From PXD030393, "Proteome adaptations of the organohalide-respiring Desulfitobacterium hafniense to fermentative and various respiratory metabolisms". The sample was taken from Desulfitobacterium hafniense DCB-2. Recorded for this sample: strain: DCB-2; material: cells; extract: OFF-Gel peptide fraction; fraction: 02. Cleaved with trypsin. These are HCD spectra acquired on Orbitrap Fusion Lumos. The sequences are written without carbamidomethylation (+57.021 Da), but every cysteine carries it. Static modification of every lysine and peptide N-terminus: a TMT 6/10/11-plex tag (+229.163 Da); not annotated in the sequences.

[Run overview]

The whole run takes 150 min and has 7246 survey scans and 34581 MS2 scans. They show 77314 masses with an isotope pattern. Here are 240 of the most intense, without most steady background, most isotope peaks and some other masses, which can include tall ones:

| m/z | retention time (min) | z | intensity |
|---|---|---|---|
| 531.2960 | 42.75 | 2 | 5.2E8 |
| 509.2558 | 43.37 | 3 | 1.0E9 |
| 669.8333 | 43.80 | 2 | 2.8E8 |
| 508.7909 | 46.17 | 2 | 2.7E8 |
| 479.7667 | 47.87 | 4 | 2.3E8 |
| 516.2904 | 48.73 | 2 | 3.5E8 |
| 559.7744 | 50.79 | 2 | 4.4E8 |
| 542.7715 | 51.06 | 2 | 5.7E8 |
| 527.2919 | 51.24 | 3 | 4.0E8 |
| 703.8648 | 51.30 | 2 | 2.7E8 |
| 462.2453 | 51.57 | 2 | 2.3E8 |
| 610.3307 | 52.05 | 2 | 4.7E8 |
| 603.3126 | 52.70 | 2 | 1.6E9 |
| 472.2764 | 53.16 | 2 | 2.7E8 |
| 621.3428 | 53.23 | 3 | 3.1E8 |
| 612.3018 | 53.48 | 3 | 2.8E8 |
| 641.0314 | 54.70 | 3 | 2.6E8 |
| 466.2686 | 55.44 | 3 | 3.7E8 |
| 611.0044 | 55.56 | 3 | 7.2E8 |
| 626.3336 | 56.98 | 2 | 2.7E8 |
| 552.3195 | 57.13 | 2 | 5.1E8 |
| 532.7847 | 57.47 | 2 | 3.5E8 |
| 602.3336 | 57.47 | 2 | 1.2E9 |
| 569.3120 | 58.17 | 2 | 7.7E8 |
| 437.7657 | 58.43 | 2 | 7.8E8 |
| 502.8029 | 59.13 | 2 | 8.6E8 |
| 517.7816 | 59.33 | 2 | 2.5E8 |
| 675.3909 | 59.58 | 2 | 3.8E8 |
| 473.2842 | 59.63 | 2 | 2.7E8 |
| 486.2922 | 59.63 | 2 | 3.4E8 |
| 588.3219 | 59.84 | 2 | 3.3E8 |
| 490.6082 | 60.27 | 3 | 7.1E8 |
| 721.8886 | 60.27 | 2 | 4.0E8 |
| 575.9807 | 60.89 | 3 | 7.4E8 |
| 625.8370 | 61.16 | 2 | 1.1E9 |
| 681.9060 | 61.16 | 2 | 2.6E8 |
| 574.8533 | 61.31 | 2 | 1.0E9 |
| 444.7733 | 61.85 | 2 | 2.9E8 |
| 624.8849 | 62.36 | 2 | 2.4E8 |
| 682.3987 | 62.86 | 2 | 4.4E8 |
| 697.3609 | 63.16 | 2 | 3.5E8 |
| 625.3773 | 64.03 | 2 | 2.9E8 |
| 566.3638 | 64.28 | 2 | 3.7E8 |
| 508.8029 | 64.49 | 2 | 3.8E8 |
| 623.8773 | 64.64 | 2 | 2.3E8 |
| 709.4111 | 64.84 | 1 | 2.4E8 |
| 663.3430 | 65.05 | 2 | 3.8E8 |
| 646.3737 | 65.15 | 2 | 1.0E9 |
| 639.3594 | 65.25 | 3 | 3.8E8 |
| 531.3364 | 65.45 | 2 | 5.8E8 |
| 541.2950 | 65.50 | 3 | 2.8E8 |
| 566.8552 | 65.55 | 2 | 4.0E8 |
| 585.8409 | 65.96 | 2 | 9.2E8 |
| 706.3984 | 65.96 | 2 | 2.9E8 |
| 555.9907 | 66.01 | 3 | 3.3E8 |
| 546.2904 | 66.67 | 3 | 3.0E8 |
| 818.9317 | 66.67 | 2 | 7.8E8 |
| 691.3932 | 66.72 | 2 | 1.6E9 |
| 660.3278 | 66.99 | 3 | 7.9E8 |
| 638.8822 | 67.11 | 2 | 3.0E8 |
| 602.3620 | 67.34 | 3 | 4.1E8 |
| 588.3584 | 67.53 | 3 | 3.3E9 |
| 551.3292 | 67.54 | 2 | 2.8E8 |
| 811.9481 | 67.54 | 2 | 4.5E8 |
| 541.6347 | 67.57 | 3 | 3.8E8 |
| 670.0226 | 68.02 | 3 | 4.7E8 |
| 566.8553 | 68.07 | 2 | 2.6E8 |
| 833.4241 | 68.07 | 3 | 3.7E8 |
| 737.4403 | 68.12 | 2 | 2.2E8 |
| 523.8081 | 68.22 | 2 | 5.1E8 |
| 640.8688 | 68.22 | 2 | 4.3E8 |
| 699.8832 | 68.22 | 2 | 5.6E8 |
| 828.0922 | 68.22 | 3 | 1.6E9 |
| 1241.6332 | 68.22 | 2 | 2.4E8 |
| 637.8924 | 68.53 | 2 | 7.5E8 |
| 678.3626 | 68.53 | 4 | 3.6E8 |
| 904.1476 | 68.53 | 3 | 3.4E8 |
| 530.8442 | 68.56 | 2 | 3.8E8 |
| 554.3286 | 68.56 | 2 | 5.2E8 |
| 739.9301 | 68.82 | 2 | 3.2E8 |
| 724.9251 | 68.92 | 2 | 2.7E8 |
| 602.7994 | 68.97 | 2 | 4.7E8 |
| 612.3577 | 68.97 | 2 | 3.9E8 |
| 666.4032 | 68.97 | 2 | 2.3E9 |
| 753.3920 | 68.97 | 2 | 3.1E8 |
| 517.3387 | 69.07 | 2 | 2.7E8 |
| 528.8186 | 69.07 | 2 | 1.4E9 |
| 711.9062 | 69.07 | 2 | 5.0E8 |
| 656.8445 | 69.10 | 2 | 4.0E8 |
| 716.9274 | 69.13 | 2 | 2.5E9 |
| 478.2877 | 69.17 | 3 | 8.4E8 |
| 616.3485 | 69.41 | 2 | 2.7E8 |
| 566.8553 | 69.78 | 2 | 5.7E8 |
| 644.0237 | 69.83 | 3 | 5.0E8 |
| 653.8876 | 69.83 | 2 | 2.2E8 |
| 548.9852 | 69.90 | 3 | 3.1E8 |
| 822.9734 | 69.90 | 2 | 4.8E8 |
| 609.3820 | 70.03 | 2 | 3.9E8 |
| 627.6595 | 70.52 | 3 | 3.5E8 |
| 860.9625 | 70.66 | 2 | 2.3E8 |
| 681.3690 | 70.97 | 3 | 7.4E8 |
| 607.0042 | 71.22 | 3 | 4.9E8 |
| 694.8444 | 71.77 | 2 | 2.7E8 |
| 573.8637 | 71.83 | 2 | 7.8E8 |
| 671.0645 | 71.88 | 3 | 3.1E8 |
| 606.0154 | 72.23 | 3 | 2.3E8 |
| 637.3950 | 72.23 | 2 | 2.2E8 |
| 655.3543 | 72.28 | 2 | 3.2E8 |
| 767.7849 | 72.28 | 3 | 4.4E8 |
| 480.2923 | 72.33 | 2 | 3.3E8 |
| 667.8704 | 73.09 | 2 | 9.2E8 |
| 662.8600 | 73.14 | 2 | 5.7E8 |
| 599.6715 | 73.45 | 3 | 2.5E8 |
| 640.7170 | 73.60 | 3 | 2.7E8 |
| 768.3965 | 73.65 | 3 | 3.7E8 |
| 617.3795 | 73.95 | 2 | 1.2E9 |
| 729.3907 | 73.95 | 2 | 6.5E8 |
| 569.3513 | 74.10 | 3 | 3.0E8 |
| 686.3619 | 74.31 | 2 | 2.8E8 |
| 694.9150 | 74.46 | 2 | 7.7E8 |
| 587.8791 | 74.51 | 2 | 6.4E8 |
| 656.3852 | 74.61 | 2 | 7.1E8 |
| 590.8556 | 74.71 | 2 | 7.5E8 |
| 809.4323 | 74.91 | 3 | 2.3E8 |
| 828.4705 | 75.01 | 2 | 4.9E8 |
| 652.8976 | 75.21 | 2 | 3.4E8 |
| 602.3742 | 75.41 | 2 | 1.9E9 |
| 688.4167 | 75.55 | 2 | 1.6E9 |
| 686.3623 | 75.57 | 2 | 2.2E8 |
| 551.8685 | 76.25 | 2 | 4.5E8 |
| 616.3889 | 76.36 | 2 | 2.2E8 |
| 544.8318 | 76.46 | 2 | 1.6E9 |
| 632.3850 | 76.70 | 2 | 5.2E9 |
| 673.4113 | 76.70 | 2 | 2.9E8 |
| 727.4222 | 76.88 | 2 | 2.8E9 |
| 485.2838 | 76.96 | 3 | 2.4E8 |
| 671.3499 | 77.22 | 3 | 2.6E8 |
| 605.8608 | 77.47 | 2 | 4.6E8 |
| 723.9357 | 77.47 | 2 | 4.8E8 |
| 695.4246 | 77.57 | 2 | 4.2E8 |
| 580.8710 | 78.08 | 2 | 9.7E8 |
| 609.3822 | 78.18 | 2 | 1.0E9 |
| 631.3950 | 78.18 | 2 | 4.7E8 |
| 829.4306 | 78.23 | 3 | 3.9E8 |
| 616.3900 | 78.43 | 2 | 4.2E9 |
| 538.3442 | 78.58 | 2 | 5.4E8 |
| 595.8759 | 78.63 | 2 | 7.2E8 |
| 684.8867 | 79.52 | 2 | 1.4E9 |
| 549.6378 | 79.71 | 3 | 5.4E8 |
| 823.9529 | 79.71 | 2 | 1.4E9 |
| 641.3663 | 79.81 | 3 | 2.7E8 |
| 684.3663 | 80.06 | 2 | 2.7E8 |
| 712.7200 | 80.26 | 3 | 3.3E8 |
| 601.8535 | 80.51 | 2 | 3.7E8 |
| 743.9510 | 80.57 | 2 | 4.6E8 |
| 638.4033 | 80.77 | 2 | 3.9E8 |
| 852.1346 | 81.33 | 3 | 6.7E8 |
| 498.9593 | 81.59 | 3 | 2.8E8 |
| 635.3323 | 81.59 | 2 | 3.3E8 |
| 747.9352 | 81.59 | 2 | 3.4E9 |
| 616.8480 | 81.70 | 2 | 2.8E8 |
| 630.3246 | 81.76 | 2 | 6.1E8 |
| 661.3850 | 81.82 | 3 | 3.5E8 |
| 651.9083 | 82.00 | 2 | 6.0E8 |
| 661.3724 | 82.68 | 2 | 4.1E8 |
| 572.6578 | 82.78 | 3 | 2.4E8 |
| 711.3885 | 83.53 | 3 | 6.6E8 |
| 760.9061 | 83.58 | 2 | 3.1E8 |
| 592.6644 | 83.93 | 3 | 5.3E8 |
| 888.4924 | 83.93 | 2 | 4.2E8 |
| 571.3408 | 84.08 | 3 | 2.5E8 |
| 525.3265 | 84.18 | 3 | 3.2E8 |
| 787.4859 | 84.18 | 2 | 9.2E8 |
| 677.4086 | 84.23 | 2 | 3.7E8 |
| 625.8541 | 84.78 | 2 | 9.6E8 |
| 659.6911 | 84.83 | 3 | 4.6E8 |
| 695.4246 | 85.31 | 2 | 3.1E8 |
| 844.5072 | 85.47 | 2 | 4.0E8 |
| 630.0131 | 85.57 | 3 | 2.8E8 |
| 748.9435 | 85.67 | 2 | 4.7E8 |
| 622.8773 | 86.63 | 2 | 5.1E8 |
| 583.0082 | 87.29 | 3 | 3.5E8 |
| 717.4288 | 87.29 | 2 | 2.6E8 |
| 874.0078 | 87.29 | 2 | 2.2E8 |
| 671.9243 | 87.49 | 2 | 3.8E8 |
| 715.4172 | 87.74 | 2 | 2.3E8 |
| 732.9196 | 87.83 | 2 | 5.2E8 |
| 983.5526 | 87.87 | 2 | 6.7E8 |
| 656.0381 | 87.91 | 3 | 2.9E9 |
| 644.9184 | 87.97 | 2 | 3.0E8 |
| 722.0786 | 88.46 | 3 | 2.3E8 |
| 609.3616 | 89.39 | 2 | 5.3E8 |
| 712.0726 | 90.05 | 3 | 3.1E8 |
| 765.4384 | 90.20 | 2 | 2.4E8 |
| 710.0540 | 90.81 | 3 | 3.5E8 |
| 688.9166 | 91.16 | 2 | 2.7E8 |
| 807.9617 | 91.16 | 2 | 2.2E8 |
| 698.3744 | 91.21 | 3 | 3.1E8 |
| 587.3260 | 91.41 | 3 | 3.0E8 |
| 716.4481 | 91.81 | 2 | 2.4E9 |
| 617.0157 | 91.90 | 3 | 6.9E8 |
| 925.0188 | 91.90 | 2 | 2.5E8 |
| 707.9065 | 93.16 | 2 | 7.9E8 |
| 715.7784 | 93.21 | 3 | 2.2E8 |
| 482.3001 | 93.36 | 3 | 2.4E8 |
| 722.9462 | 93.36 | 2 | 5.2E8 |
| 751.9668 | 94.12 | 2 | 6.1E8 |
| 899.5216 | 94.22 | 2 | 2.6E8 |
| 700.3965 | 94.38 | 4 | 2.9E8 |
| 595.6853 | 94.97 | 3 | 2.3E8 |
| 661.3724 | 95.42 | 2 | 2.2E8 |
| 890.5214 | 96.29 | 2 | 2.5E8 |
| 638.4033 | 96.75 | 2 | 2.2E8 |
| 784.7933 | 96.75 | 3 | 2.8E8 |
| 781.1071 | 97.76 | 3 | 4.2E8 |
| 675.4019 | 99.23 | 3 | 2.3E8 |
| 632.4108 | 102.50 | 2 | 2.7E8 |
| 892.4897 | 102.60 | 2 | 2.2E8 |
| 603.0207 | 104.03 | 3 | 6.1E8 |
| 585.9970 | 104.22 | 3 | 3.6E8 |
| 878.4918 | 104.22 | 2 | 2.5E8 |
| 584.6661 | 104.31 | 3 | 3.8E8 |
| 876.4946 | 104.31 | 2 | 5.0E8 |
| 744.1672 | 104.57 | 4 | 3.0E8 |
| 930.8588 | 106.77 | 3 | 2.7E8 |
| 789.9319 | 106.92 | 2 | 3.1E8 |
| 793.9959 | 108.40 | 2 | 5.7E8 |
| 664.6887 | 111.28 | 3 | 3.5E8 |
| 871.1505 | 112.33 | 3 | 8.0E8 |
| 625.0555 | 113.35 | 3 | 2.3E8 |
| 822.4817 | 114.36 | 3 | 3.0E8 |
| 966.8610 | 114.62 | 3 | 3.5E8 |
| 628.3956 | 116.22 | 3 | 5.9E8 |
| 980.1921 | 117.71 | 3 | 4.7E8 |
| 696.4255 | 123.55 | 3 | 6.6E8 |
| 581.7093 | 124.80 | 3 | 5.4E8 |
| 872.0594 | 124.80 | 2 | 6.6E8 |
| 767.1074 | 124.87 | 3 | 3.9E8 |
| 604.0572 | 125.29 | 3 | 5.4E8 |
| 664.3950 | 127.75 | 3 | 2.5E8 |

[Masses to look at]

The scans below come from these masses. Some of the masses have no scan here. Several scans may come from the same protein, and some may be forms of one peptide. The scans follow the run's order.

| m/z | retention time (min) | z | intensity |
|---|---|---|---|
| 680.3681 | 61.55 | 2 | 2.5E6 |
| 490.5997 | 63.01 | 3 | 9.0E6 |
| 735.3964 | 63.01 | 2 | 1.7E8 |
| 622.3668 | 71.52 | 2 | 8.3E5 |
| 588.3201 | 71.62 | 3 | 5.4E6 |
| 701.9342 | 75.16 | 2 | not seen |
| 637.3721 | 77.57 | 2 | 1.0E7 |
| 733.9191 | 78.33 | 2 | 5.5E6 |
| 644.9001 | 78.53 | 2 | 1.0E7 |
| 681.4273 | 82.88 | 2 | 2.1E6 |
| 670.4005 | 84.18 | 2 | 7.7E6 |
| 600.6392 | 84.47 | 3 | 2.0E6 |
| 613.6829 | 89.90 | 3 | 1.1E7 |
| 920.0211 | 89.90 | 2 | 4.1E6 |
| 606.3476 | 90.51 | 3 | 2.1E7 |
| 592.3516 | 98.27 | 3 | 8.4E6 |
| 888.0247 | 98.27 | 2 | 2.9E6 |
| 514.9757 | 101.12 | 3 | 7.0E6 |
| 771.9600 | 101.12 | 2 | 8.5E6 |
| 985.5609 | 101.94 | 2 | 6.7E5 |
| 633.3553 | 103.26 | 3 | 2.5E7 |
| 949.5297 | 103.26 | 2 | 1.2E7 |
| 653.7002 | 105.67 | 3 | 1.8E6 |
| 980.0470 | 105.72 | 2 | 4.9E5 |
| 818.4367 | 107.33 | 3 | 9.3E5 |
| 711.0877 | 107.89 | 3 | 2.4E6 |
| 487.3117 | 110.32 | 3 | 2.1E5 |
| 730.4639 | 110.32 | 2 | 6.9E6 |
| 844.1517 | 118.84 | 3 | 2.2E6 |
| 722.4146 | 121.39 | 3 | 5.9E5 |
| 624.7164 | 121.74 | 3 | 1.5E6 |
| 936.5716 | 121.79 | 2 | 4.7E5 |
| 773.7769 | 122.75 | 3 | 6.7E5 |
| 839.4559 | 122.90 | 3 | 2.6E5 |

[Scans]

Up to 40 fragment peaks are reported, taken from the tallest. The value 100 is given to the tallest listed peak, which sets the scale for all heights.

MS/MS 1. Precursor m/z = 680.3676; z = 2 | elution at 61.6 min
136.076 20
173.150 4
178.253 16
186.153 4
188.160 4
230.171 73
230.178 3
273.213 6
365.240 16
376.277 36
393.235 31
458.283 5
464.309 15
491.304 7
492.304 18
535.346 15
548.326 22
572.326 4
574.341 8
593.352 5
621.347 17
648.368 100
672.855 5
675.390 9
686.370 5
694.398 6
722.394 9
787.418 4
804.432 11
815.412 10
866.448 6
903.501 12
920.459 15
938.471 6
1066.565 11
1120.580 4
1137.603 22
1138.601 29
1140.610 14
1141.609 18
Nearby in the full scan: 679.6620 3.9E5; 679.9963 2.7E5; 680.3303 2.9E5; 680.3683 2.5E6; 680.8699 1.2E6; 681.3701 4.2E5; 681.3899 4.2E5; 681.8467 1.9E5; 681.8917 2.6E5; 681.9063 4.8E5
Proposed sequence: YVETM(+15.99)DK
Posterior probability: 0.99
Peak identities: y1 +K (376.277); y2 +D (491.304); b1 +Y (393.235); b2 +V (492.304); b3 +E (621.347); b4 +T (722.394); y3-64 (574.341); y4-64 (675.390); y5-64 (804.432); y6-64 (903.501); b6-64 (920.459); a1 (365.240); a2 (464.309); a3 (593.352); a4 (694.398); p-64(2+) (648.368); immonium Y (136.076); cleaved tag (230.171)

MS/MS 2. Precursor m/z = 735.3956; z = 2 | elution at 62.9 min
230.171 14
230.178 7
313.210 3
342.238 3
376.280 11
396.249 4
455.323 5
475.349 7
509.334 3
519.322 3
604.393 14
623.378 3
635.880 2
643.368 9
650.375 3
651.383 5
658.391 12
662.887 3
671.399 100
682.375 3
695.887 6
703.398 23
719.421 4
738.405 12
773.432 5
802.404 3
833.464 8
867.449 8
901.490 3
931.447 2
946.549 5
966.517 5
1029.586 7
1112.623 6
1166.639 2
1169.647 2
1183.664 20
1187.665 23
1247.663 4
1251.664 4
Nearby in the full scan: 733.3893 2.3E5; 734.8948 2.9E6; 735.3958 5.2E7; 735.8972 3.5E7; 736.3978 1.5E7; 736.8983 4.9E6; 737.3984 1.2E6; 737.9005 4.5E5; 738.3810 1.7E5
Proposed sequence: M(+15.99)M(+15.99)INDEVK
Posterior probability: 0.90
Peak identities: y1 +K (376.280); y2 +V (475.349); y3 +E (604.393); y4 +D (719.421); y5 +N (833.464); y6 +I (946.549); y7-64 (1029.586); b5-64 (802.404); b6-64 (931.447); p-64(2+) (703.398); cleaved tag (230.171)

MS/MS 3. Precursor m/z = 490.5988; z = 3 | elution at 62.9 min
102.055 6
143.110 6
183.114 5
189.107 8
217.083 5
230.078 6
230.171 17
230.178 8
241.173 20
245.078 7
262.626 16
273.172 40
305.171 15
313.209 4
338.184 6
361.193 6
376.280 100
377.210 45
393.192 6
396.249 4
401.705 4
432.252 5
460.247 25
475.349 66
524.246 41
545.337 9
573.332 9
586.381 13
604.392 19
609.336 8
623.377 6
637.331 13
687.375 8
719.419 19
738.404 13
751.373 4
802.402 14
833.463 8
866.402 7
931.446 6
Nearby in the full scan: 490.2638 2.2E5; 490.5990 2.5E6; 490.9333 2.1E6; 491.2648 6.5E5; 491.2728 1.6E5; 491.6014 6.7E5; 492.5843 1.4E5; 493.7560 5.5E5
Same neutral mass as scan 2, at another charge and at about the same time. Shared peaks include scan 2's y1, y2, y3, y4 and y5.
Proposed sequence: M(+15.99)M(+15.99)INDEVK
Posterior probability: 0.99
Peak identities: y1 +K (376.280); y2 +V (475.349); y3 +E (604.392); y4 +D (719.419); y5 +N (833.463); b1 +M(+15.99) (377.210); b2 +M(+15.99) (524.246); b3 +I (637.331); b4 +N (751.373); b5 +D (866.402); y3-18 (586.381); b2-64 (460.247); b3-64 (573.332); b4-64 (687.375); b5-64 (802.402); b6-64 (931.446); a3 (609.336); internal DE-28 (217.083); internal ND (230.078); internal DE (245.078); immonium E (102.055); cleaved tag (230.171)

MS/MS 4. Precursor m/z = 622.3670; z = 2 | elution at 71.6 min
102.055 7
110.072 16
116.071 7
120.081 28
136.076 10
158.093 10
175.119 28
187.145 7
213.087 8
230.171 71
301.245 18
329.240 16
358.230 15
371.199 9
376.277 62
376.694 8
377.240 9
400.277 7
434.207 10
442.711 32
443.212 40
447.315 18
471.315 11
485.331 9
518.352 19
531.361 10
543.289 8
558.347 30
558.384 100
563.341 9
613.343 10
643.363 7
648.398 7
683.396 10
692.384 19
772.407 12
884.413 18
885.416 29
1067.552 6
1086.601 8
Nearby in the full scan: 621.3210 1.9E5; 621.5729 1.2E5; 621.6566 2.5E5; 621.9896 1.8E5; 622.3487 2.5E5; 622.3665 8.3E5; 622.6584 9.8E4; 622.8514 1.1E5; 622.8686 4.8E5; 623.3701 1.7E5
Proposed sequence: GQIDEVVVR
Posterior probability: 0.70
Peak identities: y1 +R (175.119); b4 (643.363); b5 +E (772.407); y1-17 (158.093); immonium E (102.055); cleaved tag (230.171)

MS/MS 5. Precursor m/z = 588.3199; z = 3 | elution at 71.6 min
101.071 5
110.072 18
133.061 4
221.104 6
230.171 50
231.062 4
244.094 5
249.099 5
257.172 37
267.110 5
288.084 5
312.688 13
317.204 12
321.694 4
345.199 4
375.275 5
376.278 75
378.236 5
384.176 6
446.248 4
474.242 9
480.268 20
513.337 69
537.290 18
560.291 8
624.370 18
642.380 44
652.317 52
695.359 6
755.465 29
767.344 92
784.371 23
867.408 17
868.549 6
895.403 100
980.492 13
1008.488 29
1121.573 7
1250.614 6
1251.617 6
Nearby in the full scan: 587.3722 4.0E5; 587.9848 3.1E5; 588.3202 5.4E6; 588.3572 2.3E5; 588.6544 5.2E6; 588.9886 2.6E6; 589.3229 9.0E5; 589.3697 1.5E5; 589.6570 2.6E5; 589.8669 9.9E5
Proposed sequence: SYGDDQLLEHK
Posterior probability: 0.99
Peak identities: y1 +K (376.278); y2 +H (513.337); y2(2+) (257.172); y3 +E (642.380); y3(2+) (321.694); y4 +L (755.465); y4(2+) (378.236); y5 +L (868.549); b1 +S (317.204); b2 +Y (480.268); b3 +G (537.290); b4 +D (652.317); b5 +D (767.344); b6 +Q (895.403); b7 +L (1008.488); b8 +L (1121.573); b9 +E (1250.614); y3-18 (624.370); y3-18(2+) (312.688); a6 (867.408); a7 (980.492); internal DD (231.062); internal DQ (244.094); internal EH-18 (249.099); internal EH (267.110); internal GDD (288.084); immonium Q (101.071); immonium H (110.072); cleaved tag (230.171); b9 isotope (1251.617)

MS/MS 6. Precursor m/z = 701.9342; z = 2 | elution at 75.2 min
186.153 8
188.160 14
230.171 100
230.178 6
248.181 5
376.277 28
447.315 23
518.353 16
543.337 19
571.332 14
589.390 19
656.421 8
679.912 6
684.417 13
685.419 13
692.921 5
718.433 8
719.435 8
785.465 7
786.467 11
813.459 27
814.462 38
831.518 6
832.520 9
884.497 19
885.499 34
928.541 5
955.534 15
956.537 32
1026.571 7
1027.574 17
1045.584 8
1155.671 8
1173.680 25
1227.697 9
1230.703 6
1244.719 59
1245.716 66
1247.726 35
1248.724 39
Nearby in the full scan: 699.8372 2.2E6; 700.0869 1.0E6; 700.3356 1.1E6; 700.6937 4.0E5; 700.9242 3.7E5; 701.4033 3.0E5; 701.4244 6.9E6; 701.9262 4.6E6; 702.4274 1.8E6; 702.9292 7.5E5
Proposed sequence: RAINSNAAK
Posterior probability: 0.55
Peak identities: y1 +K (376.277); y2 +A (447.315); y3 +A (518.353); y5 +SN (719.435); b6 (885.499); b7 +A (956.537); b8 +A (1027.574); y7-18 (928.541); p-18(2+) (692.921); cleaved tag (230.171)

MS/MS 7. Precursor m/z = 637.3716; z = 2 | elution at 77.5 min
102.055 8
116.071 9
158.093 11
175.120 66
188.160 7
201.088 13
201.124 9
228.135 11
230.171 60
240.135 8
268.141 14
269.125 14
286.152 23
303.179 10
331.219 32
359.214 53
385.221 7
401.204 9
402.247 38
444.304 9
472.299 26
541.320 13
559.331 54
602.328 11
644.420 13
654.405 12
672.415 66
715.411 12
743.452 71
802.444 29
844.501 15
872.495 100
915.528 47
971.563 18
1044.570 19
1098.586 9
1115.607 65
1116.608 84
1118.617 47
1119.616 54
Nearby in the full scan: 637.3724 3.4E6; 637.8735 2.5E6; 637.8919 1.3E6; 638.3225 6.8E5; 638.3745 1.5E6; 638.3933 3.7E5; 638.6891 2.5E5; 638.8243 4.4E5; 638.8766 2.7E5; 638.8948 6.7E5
Proposed sequence: ELSLAEVQR
Posterior probability: 0.99
Peak identities: y1 +R (175.120); y2 +Q (303.179); y3 +V (402.247); y5 +AE (602.328); y6 +L (715.411); y7 +S (802.444); y8 +L (915.528); b1 +E (359.214); b2 +L (472.299); b3 +S (559.331); b4 +L (672.415); b5 +A (743.452); b6 +E (872.495); b7 +V (971.563); y1-17 (158.093); y2-17 (286.152); y3-17 (385.221); b3-18 (541.320); b4-18 (654.405); a1 (331.219); a2 (444.304); a4 (644.420); a6 (844.501); internal AE (201.088); internal LS (201.124); internal VQ (228.135); internal SLAE (401.204); immonium E (102.055); cleaved tag (230.171)

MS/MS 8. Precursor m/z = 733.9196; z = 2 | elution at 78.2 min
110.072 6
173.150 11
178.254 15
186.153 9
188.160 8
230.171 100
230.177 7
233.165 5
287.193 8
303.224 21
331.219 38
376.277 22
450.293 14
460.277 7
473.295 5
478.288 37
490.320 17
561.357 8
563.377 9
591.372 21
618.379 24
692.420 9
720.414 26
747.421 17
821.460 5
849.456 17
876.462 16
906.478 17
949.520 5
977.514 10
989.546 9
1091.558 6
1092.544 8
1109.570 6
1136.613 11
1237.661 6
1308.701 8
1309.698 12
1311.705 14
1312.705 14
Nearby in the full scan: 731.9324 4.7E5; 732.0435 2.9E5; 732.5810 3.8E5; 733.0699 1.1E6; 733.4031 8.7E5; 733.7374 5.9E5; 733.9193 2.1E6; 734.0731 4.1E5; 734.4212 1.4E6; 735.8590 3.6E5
Proposed sequence: TFLEEGANK
Posterior probability: 0.99
Peak identities: y1 +K (376.277); y2 +N (490.320); y3 +A (561.357); y4 +G (618.379); y5 +E (747.421); y6 +E (876.462); y7 +L (989.546); y8 +F (1136.613); b1 +T (331.219); b2 +F (478.288); b3 +L (591.372); b4 +E (720.414); b5 +E (849.456); b6 +G (906.478); b7 +A (977.514); b8 +N (1091.558); y2-17 (473.295); b2-18 (460.277); a1 (303.224); a2 (450.293); a3 (563.377); a4 (692.420); a5 (821.460); a7 (949.520); cleaved tag (230.171)

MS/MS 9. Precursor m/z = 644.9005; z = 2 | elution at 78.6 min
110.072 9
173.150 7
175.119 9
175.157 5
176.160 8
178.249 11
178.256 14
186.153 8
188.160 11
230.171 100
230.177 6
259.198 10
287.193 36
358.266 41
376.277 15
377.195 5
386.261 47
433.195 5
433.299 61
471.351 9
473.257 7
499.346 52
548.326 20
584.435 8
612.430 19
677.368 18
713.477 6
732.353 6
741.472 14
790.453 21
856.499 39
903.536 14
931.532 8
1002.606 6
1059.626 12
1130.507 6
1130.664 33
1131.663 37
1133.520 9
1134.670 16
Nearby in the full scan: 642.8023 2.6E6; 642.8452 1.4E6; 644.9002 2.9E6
Proposed sequence: GVLLEDGK
Posterior probability: 0.99
Peak identities: y1 +K (376.277); y2 +G (433.299); y3 +D (548.326); y4 +E (677.368); y5 +L (790.453); y6 +L (903.536); y7 +V (1002.606); b1 +G (287.193); b2 +V (386.261); b3 +L (499.346); b4 +L (612.430); b5 +E (741.472); b6 +D (856.499); a1 (259.198); a2 (358.266); a3 (471.351); a4 (584.435); a5 (713.477); cleaved tag (230.171)

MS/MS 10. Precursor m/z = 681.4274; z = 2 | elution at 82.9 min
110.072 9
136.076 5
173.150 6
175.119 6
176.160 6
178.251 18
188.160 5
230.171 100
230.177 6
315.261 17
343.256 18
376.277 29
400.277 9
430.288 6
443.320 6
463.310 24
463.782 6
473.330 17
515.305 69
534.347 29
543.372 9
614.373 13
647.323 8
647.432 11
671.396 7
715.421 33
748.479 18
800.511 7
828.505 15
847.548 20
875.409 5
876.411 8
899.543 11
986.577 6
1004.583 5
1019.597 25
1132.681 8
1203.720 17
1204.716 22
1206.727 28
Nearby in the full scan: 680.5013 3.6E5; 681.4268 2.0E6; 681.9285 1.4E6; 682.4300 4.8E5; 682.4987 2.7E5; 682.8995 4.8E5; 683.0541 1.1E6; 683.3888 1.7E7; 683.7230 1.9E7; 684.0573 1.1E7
Proposed sequence: IGDVTIASK
Posterior probability: 0.99
Peak identities: y1 +K (376.277); y2 +S (463.310); y3 +A (534.347); y4 +I (647.432); y5 +T (748.479); y6 +V (847.548); y8 +GD (1019.597); b1 +I (343.256); b2 +G (400.277); b3 +D (515.305); b4 +V (614.373); b5 +T (715.421); b6 +I (828.505); b7 +A (899.543); b8 +S (986.577); a1 (315.261); a6 (800.511); cleaved tag (230.171)

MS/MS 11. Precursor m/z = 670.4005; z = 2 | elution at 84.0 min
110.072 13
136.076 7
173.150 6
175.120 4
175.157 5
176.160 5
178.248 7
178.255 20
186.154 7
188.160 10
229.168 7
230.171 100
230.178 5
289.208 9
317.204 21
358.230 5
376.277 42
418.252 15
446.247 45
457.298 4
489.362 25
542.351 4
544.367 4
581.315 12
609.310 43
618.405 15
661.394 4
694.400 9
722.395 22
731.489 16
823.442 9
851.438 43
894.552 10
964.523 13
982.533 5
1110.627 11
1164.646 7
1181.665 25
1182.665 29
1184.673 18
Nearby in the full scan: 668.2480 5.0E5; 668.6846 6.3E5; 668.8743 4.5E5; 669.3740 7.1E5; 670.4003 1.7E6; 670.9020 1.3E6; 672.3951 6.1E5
Proposed sequence: SEYLELK
Posterior probability: 0.99
Peak identities: y1 +K (376.277); y2 +L (489.362); y3 +E (618.405); y4 +L (731.489); y5 +Y (894.552); b1 +S (317.204); b2 +E (446.247); b3 +Y (609.310); b4 +L (722.395); b5 +E (851.438); b6 +L (964.523); a1 (289.208); a2 (418.252); a3 (581.315); a4 (694.400); a5 (823.442); p-18(2+) (661.394); immonium Y (136.076); cleaved tag (230.171)

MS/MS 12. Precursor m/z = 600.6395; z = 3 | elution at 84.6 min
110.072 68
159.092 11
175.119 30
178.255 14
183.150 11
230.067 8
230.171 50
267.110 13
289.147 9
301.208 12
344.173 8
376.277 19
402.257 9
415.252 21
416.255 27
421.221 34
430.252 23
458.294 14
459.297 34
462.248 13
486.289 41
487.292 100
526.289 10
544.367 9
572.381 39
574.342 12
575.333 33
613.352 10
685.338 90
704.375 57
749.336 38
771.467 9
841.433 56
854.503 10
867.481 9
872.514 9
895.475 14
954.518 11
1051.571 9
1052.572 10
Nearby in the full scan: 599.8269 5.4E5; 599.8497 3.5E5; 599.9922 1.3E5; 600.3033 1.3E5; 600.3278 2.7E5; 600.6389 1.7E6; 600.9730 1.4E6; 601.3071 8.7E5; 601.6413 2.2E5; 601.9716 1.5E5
Proposed sequence: AEM(+15.99)GDPLHELTWR
Posterior probability: 0.99
Peak identities: y1 +R (175.119); y3 +TW (462.248); y4 +L (575.333); y5 +E (704.375); y6 +H (841.433); y6(2+) (421.221); y7 +L (954.518); y8 +P (1051.571); y8(2+) (526.289); b1 +A (301.208); b2 +E (430.252); b5 +M(+15.99)GD (749.336); y2-17 (344.173); b5-64 (685.338); b7-64 (895.475); a2 (402.257); internal HE (267.110); immonium H (110.072); immonium W (159.092); cleaved tag (230.171); y8 isotope (1052.572)

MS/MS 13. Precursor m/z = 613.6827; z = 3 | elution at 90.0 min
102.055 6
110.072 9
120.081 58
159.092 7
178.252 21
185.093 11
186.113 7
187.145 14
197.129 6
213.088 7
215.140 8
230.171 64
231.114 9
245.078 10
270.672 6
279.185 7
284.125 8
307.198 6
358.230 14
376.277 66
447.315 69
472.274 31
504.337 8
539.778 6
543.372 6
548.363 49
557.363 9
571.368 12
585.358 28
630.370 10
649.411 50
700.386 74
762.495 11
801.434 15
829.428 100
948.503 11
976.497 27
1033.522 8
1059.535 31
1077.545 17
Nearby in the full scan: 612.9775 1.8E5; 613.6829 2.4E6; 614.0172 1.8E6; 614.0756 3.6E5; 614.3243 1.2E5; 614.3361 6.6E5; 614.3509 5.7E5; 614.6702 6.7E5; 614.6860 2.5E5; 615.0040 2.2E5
Proposed sequence: QNIDEFTLTTAK
Posterior probability: 0.99
Peak identities: y1 +K (376.277); y2 +A (447.315); y3 +T (548.363); y4 +T (649.411); y5 +L (762.495); b1 +Q (358.230); b2 +N (472.274); b3 +I (585.358); b4 +D (700.386); b5 +E (829.428); b6 +F (976.497); b7 +T (1077.545); b7-18 (1059.535); a3 (557.363); a5 (801.434); a6 (948.503); internal TL-28 (187.145); internal TL-18 (197.129); internal TL (215.140); internal DE (245.078); immonium E (102.055); immonium F (120.081); cleaved tag (230.171)

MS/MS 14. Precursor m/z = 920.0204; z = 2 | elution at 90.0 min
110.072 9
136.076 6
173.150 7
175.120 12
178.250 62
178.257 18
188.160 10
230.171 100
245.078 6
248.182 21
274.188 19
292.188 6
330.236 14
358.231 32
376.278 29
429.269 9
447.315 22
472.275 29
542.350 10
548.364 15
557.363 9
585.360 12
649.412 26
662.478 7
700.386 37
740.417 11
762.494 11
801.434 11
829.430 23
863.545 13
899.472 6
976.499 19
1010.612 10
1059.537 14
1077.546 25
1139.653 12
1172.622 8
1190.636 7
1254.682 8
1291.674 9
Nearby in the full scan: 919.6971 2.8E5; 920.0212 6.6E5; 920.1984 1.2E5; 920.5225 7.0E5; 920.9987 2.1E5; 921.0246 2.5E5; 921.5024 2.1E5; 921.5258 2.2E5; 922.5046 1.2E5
Same neutral mass as scan 13, at another charge and at about the same time. Shared peaks include that scan's b5, b6, b7, y1, y2, y3, y4 and y5.
Proposed sequence: QNIDEFTLTTAK
Posterior probability: 0.99
Peak identities: y1 +K (376.278); y2 +A (447.315); y3 +T (548.364); y4 +T (649.412); y5 +L (762.494); y6 +T (863.545); y7 +F (1010.612); y8 +E (1139.653); y9 +D (1254.682); b1 +Q (358.231); b2 +N (472.275); b3 +I (585.360); b4 +D (700.386); b5 +E (829.430); b6 +F (976.499); b7 +T (1077.546); b8 +L (1190.636); b9 +T (1291.674); b7-18 (1059.537); b8-18 (1172.622); a1 (330.236); a3 (557.363); a5 (801.434); internal DE (245.078); cleaved tag (230.171)

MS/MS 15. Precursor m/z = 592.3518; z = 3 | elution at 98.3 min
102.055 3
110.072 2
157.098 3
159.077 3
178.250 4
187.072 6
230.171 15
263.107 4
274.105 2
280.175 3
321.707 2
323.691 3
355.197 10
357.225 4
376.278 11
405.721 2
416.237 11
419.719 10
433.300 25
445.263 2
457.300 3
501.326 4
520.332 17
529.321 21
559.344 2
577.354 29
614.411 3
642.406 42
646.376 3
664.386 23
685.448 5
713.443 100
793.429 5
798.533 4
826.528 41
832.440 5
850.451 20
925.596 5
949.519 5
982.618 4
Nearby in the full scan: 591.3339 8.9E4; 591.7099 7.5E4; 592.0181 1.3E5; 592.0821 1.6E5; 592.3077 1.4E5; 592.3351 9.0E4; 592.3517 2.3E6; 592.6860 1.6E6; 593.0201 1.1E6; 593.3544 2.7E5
Proposed sequence: GEILAIVGESGSGK
Posterior probability: 0.99
Peak identities: y1 +K (376.278); y2 +G (433.300); y3 +S (520.332); y4 +G (577.354); y5 +S (664.386); y6 +E (793.429); y7 +G (850.451); y8 +V (949.519); b2 +GE (416.237); b3 +I (529.321); b4 +L (642.406); b5 +A (713.443); b6 +I (826.528); b7 +V (925.596); b8 +G (982.618); y4-18 (559.344); y4-18(2+) (280.175); y5-18 (646.376); y5-18(2+) (323.691); y7-18 (832.440); a3 (501.326); a4 (614.411); a5 (685.448); a6 (798.533); internal VG (157.098); internal GE-28 (159.077); internal GE (187.072); internal GES (274.105); immonium E (102.055); cleaved tag (230.171)

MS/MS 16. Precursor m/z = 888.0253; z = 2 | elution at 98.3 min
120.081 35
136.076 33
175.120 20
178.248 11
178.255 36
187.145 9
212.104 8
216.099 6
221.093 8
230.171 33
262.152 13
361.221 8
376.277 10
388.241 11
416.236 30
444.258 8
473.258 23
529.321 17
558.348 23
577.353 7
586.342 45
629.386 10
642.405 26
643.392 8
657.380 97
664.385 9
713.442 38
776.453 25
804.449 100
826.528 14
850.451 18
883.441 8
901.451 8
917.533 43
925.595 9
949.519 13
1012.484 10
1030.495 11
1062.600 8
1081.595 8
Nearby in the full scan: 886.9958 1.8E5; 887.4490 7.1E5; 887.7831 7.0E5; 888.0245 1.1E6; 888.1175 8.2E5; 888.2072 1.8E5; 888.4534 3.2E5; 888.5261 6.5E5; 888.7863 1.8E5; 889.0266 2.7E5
The same neutral mass as scan 15, in a different charge state and at about the same time. The peaks in common include that scan's b5, b6, b7, y1, y4, y5, y7 and y8.
Proposed sequence: GEILAIVGESGSGK
Posterior probability: 0.99
Peak identities: y1 +K (376.277); y4 +GSG (577.353); y5 +S (664.385); y7 +GE (850.451); y8 +V (949.519); y9 +I (1062.600); b2 +GE (416.236); b3 +I (529.321); b4 +L (642.405); b5 +A (713.442); b6 +I (826.528); b7 +V (925.595); a2 (388.241); cleaved tag (230.171)

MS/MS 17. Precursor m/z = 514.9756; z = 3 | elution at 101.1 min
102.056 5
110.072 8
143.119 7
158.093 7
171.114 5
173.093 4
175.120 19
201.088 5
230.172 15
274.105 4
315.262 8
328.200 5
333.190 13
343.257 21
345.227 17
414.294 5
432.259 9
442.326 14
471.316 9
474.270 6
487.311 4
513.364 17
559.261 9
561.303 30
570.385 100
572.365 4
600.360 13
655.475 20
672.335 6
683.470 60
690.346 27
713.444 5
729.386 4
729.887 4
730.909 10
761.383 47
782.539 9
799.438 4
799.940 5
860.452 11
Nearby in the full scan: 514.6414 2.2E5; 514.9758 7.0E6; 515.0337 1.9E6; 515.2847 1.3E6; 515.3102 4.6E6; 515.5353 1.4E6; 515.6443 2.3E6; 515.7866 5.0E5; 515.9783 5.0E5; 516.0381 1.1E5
Proposed sequence: LVAGIVAESEGLR
Posterior probability: 0.99
Peak identities: y1 +R (175.120); y3 +GL (345.227); y4 +E (474.270); y5 +S (561.303); y6 +E (690.346); y7 +A (761.383); y8 +V (860.452); b1 +L (343.257); b2 +V (442.326); b3 +A (513.364); b4 +G (570.385); b5 +I (683.470); b6 +V (782.539); y1-17 (158.093); y3-17 (328.200); y6-18 (672.335); a1 (315.262); a5 (655.475); internal VA-28 (143.119); internal VA (171.114); internal AE-28 (173.093); internal AE (201.088); internal SEG (274.105); immonium E (102.056); cleaved tag (230.172)

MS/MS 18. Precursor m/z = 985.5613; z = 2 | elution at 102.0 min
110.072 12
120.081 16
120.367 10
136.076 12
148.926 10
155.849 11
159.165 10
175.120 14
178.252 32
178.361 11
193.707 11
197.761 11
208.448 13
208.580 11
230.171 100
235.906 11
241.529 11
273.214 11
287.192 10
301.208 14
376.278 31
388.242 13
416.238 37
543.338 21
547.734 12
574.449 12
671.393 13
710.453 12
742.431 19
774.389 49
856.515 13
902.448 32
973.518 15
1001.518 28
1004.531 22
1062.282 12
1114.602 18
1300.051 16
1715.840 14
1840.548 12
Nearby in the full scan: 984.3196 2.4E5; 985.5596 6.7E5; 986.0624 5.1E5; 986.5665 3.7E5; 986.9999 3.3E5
Proposed sequence: GEVSGDQVIFGIYK
Posterior probability: 0.99
Peak identities: y1 +K (376.278); y5 (856.515); b1 +G (287.192); b2 +E (416.238); b6 (774.389); b7 +Q (902.448); b8 +V (1001.518); b9 +I (1114.602); a2 (388.242); a8 (973.518); immonium F (120.081); immonium Y (136.076); cleaved tag (230.171)

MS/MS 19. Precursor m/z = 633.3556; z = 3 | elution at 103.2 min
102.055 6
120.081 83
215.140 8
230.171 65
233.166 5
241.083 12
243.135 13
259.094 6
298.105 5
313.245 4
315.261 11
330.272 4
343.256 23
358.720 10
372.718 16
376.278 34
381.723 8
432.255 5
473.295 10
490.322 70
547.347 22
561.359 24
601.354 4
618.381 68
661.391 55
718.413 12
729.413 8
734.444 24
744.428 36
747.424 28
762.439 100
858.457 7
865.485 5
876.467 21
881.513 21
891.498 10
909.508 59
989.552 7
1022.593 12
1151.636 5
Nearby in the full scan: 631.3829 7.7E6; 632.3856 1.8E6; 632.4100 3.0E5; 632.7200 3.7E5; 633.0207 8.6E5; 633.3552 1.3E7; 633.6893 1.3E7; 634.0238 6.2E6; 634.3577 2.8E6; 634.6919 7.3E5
Relative to scan 8, the neutral mass is about 431.22 Da heavier. Recurring here: that scan's y1, y3, y4, y5, y6 and y7. Moved by the same mass: scan 8's b1 to 762.439 (b5 here), b2 to 909.508 (b6 here), b3 to 1022.593 (b7 here), b4 to 1151.636 (b8 here).
Proposed sequence: IFGNTFLEEGANK
Posterior probability: 0.99
Peak identities: y1 +K (376.278); y3 +AN (561.359); y4 +G (618.381); y5 +E (747.424); y6 +E (876.467); y7 +L (989.552); b1 +I (343.256); b2 +F (490.322); b3 +G (547.347); b4 +N (661.391); b5 +T (762.439); b6 +F (909.508); b7 +L (1022.593); b8 +E (1151.636); y2-17 (473.295); y4-17 (601.354); y5-18 (729.413); y6-18 (858.457); b5-18 (744.428); b6-18 (891.498); a1 (315.261); a5 (734.444); a6 (881.513); internal LE-28 (215.140); internal EE-18 (241.083); internal LE (243.135); internal EE (259.094); immonium E (102.055); immonium F (120.081); cleaved tag (230.171)

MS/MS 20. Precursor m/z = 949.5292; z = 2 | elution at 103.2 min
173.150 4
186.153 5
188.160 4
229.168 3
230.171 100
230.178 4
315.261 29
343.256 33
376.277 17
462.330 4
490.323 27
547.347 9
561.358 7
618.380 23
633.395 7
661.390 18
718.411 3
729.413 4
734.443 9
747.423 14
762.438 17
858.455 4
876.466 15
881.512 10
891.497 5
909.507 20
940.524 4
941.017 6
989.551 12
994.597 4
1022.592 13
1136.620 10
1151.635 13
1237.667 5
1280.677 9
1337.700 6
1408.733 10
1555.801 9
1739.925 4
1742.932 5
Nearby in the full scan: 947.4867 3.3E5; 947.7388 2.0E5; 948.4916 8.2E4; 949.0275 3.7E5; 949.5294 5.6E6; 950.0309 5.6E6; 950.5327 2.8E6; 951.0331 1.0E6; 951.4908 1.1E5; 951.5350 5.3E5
The same neutral mass as scan 19, at another charge and at about the same time. Shared peaks include scan 19's b7, b8, y1, y3, y4, y5, y6 and y7.
Proposed sequence: IFGNTFLEEGANK
Posterior probability: 0.99
Peak identities: y1 +K (376.277); y3 +AN (561.358); y4 +G (618.380); y5 +E (747.423); y6 +E (876.466); y7 +L (989.551); y8 +F (1136.620); y9 +T (1237.667); y12 +FGN (1555.801); b1 +I (343.256); b2 +F (490.323); b3 +G (547.347); b4 +N (661.390); b5 +T (762.438); b6 +F (909.507); b7 +L (1022.592); b8 +E (1151.635); b9 +E (1280.677); b10 +G (1337.700); b11 +A (1408.733); y5-18 (729.413); y6-18 (858.455); b6-18 (891.497); a1 (315.261); a2 (462.330); a4 (633.395); a5 (734.443); a6 (881.512); a7 (994.597); p-18(2+) (940.524); p-17(2+) (941.017); cleaved tag (230.171)

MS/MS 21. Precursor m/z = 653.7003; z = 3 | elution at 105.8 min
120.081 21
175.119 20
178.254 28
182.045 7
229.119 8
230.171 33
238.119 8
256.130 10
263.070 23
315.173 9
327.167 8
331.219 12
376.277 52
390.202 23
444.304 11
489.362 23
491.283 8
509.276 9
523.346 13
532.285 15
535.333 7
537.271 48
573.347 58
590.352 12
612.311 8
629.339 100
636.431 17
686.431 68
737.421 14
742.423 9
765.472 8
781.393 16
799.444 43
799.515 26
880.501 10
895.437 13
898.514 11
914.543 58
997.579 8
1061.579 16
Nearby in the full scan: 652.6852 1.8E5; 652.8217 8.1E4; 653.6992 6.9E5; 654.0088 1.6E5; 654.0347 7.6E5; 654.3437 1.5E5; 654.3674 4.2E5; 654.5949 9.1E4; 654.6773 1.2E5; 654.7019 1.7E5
Proposed sequence: TIELLDM(+15.99)VGIPSAAQR
Posterior probability: 0.99
Peak identities: y1 +R (175.119); y5 (532.285); y6 +P (629.339); y6(2+) (315.173); y7 +I (742.423); y8 +G (799.444); y9 +V (898.514); b1 +T (331.219); b2 +I (444.304); b3 +E (573.347); b4 +L (686.431); b5 +L (799.515); b6 +D (914.543); b7 +M(+15.99) (1061.579); y6-17 (612.311); y9-18 (880.501); b7-64 (997.579); internal LD (229.119); internal PSA-18 (238.119); internal PSA (256.130); internal DM(+15.99) (263.070); internal PSAA (327.167); cleaved tag (230.171)

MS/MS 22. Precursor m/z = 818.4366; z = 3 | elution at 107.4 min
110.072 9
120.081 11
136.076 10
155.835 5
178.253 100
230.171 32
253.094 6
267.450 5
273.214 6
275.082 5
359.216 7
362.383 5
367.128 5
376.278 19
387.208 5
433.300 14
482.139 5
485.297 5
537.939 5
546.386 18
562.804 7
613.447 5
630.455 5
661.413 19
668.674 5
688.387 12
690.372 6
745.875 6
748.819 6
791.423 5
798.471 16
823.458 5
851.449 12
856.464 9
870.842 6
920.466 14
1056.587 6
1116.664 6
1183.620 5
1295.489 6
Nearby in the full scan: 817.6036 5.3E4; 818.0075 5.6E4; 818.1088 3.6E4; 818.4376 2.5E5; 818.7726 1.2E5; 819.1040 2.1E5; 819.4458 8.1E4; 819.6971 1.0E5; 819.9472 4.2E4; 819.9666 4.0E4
Proposed sequence: EM(+15.99)ALTELSM(+15.99)AGLFHDLGK
Posterior probability: 0.99
Peak identities: y1 +K (376.278); y2 +G (433.300); y3 +L (546.386); y4 +D (661.413); y5 +H (798.471); b1 +E (359.216); b4 +M(+15.99)AL (690.372); b5 +T (791.423); b6 +E (920.466); b6-64 (856.464); b8-64 (1056.587); immonium H (110.072); immonium F (120.081); cleaved tag (230.171)

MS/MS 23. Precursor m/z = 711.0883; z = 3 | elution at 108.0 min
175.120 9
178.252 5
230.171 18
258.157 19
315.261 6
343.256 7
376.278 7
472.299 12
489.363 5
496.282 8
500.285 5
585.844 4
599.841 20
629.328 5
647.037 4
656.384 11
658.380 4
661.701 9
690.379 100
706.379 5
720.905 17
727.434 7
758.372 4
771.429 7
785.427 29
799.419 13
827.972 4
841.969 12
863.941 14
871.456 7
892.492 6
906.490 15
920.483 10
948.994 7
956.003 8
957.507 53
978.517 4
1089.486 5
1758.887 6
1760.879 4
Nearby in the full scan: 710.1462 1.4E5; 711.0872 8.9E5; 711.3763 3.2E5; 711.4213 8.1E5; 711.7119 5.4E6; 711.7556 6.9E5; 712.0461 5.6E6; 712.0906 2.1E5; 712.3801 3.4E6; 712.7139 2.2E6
Proposed sequence: QQLQISSATLEDVLK
Posterior probability: 0.60
Peak identities: y1 +K (376.278); y2 +L (489.363); b4 (727.434); cleaved tag (230.171)

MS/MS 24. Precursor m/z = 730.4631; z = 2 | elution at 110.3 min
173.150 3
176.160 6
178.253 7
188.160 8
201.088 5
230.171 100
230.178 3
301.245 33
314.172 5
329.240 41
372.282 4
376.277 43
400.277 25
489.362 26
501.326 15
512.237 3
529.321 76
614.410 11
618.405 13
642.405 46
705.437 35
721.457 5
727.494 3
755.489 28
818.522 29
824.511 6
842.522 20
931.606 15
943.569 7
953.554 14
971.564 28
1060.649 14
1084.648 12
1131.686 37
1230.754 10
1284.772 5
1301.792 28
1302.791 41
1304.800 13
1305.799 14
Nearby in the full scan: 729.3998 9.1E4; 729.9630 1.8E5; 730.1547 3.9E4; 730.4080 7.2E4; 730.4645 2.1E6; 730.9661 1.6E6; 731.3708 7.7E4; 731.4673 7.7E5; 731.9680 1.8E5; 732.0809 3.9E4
Proposed sequence: VAEILSEIK
Posterior probability: 0.99
Peak identities: y1 +K (376.277); y2 +I (489.362); y3 +E (618.405); y4 +S (705.437); y5 +L (818.522); y6 +I (931.606); y7 +E (1060.649); y8 +A (1131.686); b1 +V (329.240); b2 +A (400.277); b3 +E (529.321); b4 +I (642.405); b5 +L (755.489); b6 +S (842.522); b7 +E (971.564); b8 +I (1084.648); b6-18 (824.511); b7-18 (953.554); a1 (301.245); a2 (372.282); a3 (501.326); a4 (614.410); a5 (727.494); a7 (943.569); p-18(2+) (721.457); internal AE (201.088); internal AEI (314.172); cleaved tag (230.171)

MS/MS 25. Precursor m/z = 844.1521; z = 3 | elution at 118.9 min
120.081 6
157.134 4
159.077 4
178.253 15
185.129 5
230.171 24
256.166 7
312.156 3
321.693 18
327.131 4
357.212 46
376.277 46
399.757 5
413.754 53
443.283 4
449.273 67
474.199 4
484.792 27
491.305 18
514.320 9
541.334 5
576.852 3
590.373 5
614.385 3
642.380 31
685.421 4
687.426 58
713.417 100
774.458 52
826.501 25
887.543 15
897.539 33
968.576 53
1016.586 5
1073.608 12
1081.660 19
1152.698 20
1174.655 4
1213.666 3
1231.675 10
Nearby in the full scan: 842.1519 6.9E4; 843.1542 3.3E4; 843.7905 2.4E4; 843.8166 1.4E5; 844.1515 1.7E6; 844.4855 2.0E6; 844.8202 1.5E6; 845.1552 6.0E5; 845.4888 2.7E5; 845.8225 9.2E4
Proposed sequence: VGGAQAIAALAFGTGEISPVDK
Posterior probability: 0.99
Peak identities: y1 +K (376.277); y2 +D (491.305); y3 +V (590.373); y4 +P (687.426); y5 +S (774.458); y6 +I (887.543); y7 +E (1016.586); y8 +G (1073.608); y9 +T (1174.655); y10 +G (1231.675); b3 +VGG (443.283); b4 +A (514.320); b5 +Q (642.380); b6 +A (713.417); b7 +I (826.501); b8 +A (897.539); b9 +A (968.576); b10 +L (1081.660); b11 +A (1152.698); y10-18 (1213.666); a5 (614.385); a6 (685.421); internal AI-28 (157.134); internal GT (159.077); internal AI (185.129); internal AIA (256.166); internal PVD (312.156); immonium F (120.081); cleaved tag (230.171)

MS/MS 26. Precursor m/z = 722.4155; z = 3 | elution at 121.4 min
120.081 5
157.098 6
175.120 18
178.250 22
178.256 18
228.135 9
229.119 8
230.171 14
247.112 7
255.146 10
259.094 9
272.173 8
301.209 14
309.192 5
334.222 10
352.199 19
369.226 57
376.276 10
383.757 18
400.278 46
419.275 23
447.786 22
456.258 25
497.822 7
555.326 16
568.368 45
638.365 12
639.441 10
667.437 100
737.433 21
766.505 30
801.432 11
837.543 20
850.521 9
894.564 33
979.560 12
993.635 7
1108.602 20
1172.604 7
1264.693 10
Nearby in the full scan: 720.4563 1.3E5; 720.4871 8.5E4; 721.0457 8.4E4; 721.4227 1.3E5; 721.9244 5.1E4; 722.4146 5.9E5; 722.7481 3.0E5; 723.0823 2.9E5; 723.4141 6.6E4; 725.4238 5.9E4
Proposed sequence: AVPAVVAGVEEIVM(+15.99)VSPPR
Posterior probability: 0.99
Peak identities: y1 +R (175.120); y2 +P (272.173); y3 +P (369.226); y4 +S (456.258); y5 +V (555.326); y7 +VM(+15.99) (801.432); y10 +EEI (1172.604); b1 +A (301.209); b2 +V (400.278); b4 +PA (568.368); b5 +V (667.437); b6 +V (766.505); b7 +A (837.543); b8 +G (894.564); b9 +V (993.635); y2-17 (255.146); y3-17 (352.199); y6-64 (638.365); y7-64 (737.433); y8-64 (850.521); y9-64 (979.560); y10-64 (1108.602); y12-64 (1264.693); a5 (639.441); internal GV (157.098); internal VAG (228.135); internal VE (229.119); internal VM(+15.99) (247.112); internal EE (259.094); cleaved tag (230.171)

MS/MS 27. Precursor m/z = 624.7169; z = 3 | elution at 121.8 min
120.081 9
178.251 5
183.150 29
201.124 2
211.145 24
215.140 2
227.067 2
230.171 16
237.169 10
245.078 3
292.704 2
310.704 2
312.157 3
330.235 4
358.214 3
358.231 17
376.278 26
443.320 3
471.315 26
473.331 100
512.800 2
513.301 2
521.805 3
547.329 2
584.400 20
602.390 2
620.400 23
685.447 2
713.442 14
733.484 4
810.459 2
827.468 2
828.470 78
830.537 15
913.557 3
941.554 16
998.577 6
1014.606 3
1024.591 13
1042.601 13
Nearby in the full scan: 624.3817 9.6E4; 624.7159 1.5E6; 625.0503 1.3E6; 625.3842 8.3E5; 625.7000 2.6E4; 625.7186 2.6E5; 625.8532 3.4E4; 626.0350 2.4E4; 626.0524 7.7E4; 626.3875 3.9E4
Proposed sequence: QLLEDLTPLFPK
Posterior probability: 0.99
Peak identities: y1 +K (376.278); y2 +P (473.331); y2(2+) (237.169); y3 +F (620.400); y3(2+) (310.704); y4 +L (733.484); y5 +P (830.537); b1 +Q (358.231); b2 +L (471.315); b3 +L (584.400); b4 +E (713.442); b5 +D (828.470); b6 +L (941.554); b7 +T (1042.601); y3-18 (602.390); b5-18 (810.459); b7-18 (1024.591); a1 (330.235); a2 (443.320); a4 (685.447); a6 (913.557); a7 (1014.606); internal PL-28 (183.150); internal PL (211.145); internal LT (215.140); internal ED-18 (227.067); internal ED (245.078); internal PLF (358.214); immonium F (120.081); cleaved tag (230.171)

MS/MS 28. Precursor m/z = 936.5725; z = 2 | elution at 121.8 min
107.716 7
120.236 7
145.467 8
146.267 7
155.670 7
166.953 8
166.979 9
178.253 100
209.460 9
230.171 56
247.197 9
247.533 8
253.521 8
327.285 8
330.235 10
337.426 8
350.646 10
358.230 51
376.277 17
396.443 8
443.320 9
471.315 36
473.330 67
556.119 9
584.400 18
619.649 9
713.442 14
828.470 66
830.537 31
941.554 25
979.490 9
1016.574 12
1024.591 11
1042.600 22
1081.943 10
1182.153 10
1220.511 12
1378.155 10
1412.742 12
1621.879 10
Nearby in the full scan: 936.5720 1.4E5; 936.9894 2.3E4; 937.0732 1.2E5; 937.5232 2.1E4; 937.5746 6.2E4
Same neutral mass as scan 27, in a different charge state and at about the same time. Shared peaks include that scan's b3, b4, b5, b6, b7, y1, y2 and y5.
Proposed sequence: QLLEDLTPLFPK
Posterior probability: 0.99
Peak identities: y1 +K (376.277); y2 +P (473.330); y5 +PLF (830.537); b1 +Q (358.230); b2 +L (471.315); b3 +L (584.400); b4 +E (713.442); b5 +D (828.470); b6 +L (941.554); b7 +T (1042.600); b7-18 (1024.591); a1 (330.235); a2 (443.320); cleaved tag (230.171)

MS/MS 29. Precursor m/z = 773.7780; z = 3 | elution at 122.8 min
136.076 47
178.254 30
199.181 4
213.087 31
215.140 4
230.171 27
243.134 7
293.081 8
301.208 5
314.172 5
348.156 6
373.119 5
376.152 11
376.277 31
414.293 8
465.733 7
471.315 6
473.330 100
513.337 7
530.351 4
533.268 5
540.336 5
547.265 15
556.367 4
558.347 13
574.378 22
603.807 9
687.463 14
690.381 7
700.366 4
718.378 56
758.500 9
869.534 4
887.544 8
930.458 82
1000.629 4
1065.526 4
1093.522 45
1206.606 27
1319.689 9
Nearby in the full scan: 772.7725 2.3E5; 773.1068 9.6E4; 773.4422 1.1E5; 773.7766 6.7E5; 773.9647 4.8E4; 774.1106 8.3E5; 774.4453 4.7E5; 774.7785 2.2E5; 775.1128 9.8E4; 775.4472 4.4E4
Proposed sequence: ALGSCPDYLLLEALTPK
Posterior probability: 0.99
Peak identities: y1 +K (376.277); y2 +P (473.330); y3 +T (574.378); y4 +L (687.463); y5 +A (758.500); y6 +E (887.544); y7 +L (1000.629); b1 +A (301.208); b2 +L (414.293); b3 +G (471.315); b4 +S (558.347); b5 +C (718.378); b7 +PD (930.458); b8 +Y (1093.522); b9 +L (1206.606); b10 +L (1319.689); y3-18 (556.367); y6-18 (869.534); b4-18 (540.336); b5-18 (700.366); a4 (530.351); a5 (690.381); a8 (1065.526); internal PD (213.087); internal LT (215.140); internal LE (243.134); internal LEA (314.172); internal CPD (373.119); internal PDY (376.152); immonium Y (136.076); cleaved tag (230.171)

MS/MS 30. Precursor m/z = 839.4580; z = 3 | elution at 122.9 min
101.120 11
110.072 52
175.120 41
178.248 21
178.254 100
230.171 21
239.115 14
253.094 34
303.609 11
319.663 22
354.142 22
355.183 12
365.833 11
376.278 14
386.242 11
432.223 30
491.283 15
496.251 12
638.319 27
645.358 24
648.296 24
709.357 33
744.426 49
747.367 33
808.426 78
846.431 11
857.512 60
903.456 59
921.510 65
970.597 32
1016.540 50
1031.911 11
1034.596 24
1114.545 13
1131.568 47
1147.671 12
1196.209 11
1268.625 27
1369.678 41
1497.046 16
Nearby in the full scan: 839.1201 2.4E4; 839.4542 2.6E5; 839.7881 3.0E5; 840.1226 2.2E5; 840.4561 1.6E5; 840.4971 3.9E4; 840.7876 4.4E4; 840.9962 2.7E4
Proposed sequence: FNM(+15.99)AVLLITHDLGVVSEAADR
Posterior probability: 0.99
Peak identities: y1 +R (175.120); y4 +AAD (432.223); y6 +SE (648.296); y7 +V (747.367); y8 +V (846.431); y9 +G (903.456); y10 +L (1016.540); y11 +D (1131.568); y12 +H (1268.625); y13 +T (1369.678); b2 +FN (491.283); b3 +M(+15.99) (638.319); b4 +A (709.357); b5 +V (808.426); b6 +L (921.510); b7 +L (1034.596); b8 +I (1147.671); y11-17 (1114.545); b4-64 (645.358); b5-64 (744.426); b6-64 (857.512); b7-64 (970.597); internal TH (239.115); internal HD (253.094); internal THD (354.142); immonium H (110.072); cleaved tag (230.171)

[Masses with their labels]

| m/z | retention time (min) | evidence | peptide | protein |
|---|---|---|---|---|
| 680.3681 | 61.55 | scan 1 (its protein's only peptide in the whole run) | YVETM(+15.99)DK | Tripartite ATP-independent periplasmic transporter DctQ component (B8G184) (rests on one peptide) |
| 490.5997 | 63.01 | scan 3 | M(+15.99)M(+15.99)INDEVK | Pyridoxamine 5'-phosphate oxidase-related FMN-binding (B8FXX7) |
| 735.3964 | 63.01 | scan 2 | M(+15.99)M(+15.99)INDEVK | Pyridoxamine 5'-phosphate oxidase-related FMN-binding (B8FXX7) |
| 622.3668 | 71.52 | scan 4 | GQIDEVVVR (uncertain) | Site-specific DNA-methyltransferase (adenine-specific) (B8FZG4), if the peptide is right |
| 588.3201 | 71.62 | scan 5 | SYGDDQLLEHK | hisD |
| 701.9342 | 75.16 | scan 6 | RAINSNAAK (uncertain) | Site-specific DNA-methyltransferase (adenine-specific) (B8FZG4), if the peptide is right |
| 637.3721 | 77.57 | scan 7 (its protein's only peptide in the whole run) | ELSLAEVQR | cmk (rests on one peptide) |
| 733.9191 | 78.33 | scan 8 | TFLEEGANK | CRISPR-associated protein TM1801 (B8FSK8) |
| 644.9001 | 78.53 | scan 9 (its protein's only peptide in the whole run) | GVLLEDGK | Pseudouridine synthase (B8FPJ7) (rests on one peptide) |
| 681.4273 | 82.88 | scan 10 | IGDVTIASK | CRISPR-associated protein TM1801 (B8FSK8) |
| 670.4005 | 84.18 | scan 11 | SEYLELK | Dhaf_1244 |
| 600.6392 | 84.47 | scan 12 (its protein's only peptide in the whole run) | AEM(+15.99)GDPLHELTWR | cobD (rests on one peptide) |
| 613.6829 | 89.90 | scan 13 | QNIDEFTLTTAK | Dhaf_1244 |
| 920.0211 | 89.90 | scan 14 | QNIDEFTLTTAK | Dhaf_1244 |
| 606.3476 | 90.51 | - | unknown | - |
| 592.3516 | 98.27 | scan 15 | GEILAIVGESGSGK | Oligopeptide/dipeptide ABC transporter, ATPase subunit (B8G200) |
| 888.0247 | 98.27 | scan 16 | GEILAIVGESGSGK | Oligopeptide/dipeptide ABC transporter, ATPase subunit (B8G200) |
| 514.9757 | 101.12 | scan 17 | LVAGIVAESEGLR | Dhaf_1244 |
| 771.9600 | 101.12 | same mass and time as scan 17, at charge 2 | LVAGIVAESEGLR | Dhaf_1244 |
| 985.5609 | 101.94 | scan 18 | GEVSGDQVIFGIYK | Pyridoxamine 5'-phosphate oxidase-related FMN-binding (B8FXX7) |
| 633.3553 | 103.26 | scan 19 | IFGNTFLEEGANK | CRISPR-associated protein TM1801 (B8FSK8) |
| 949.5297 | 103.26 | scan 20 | IFGNTFLEEGANK | CRISPR-associated protein TM1801 (B8FSK8) |
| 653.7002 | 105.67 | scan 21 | TIELLDM(+15.99)VGIPSAAQR | Oligopeptide/dipeptide ABC transporter, ATPase subunit (B8G200) |
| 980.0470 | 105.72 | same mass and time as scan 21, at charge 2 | TIELLDM(+15.99)VGIPSAAQR | Oligopeptide/dipeptide ABC transporter, ATPase subunit (B8G200) |
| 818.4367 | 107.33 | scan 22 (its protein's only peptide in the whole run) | EM(+15.99)ALTELSM(+15.99)AGLFHDLGK | Metal dependent phosphohydrolase (B8FS09) (rests on one peptide) |
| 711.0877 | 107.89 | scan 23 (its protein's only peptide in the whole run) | QQLQISSATLEDVLK (uncertain) | Abi family protein (B8FXQ4), if the peptide is right (rests on one peptide) |
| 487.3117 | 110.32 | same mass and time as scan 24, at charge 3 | VAEILSEIK | hisD |
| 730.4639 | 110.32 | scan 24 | VAEILSEIK | hisD |
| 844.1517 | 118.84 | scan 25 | VGGAQAIAALAFGTGEISPVDK | hisD |
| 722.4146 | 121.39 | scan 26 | AVPAVVAGVEEIVM(+15.99)VSPPR | hisD |
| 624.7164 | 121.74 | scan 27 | QLLEDLTPLFPK | Site-specific DNA-methyltransferase (adenine-specific) (B8FZG4) |
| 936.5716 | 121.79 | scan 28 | QLLEDLTPLFPK | Site-specific DNA-methyltransferase (adenine-specific) (B8FZG4) |
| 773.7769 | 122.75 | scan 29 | ALGSCPDYLLLEALTPK | CRISPR-associated protein TM1801 (B8FSK8) |
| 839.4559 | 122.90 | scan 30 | FNM(+15.99)AVLLITHDLGVVSEAADR | Oligopeptide/dipeptide ABC transporter, ATPase subunit (B8G200) |

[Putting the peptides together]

- Scans 2, 3 and 18: 2 peptides of Pyridoxamine 5'-phosphate oxidase-related FMN-binding (Dhaf_0013, B8FXX7). These scans cover residues 1-8 and 36-49 of its 101 residues.
- Scans 5, 24, 25 and 26: 4 peptides of Histidinol dehydrogenase (hisD, B8FP19). These scans cover residues 18-37, 141-159 and 183-204 of its 426 residues.
- Scans 8, 10, 19, 20 and 29: 4 peptides of CRISPR-associated protein TM1801 (Dhaf_2185, B8FSK8). These scans cover residues 119-131, 240-256 and 258-266 of its 294 residues.
- Scans 11, 13, 14 and 17: 3 peptides of Acetaldehyde dehydrogenase (Dhaf_1244, B8G186). These scans cover residues 28-47 and 166-177 of its 297 residues.
- Scans 15, 16, 21 and 30: 3 peptides of Oligopeptide/dipeptide ABC transporter, ATPase subunit (Dhaf_0456, B8G200). These scans cover residues 32-45, 130-145 and 202-222 of its 332 residues.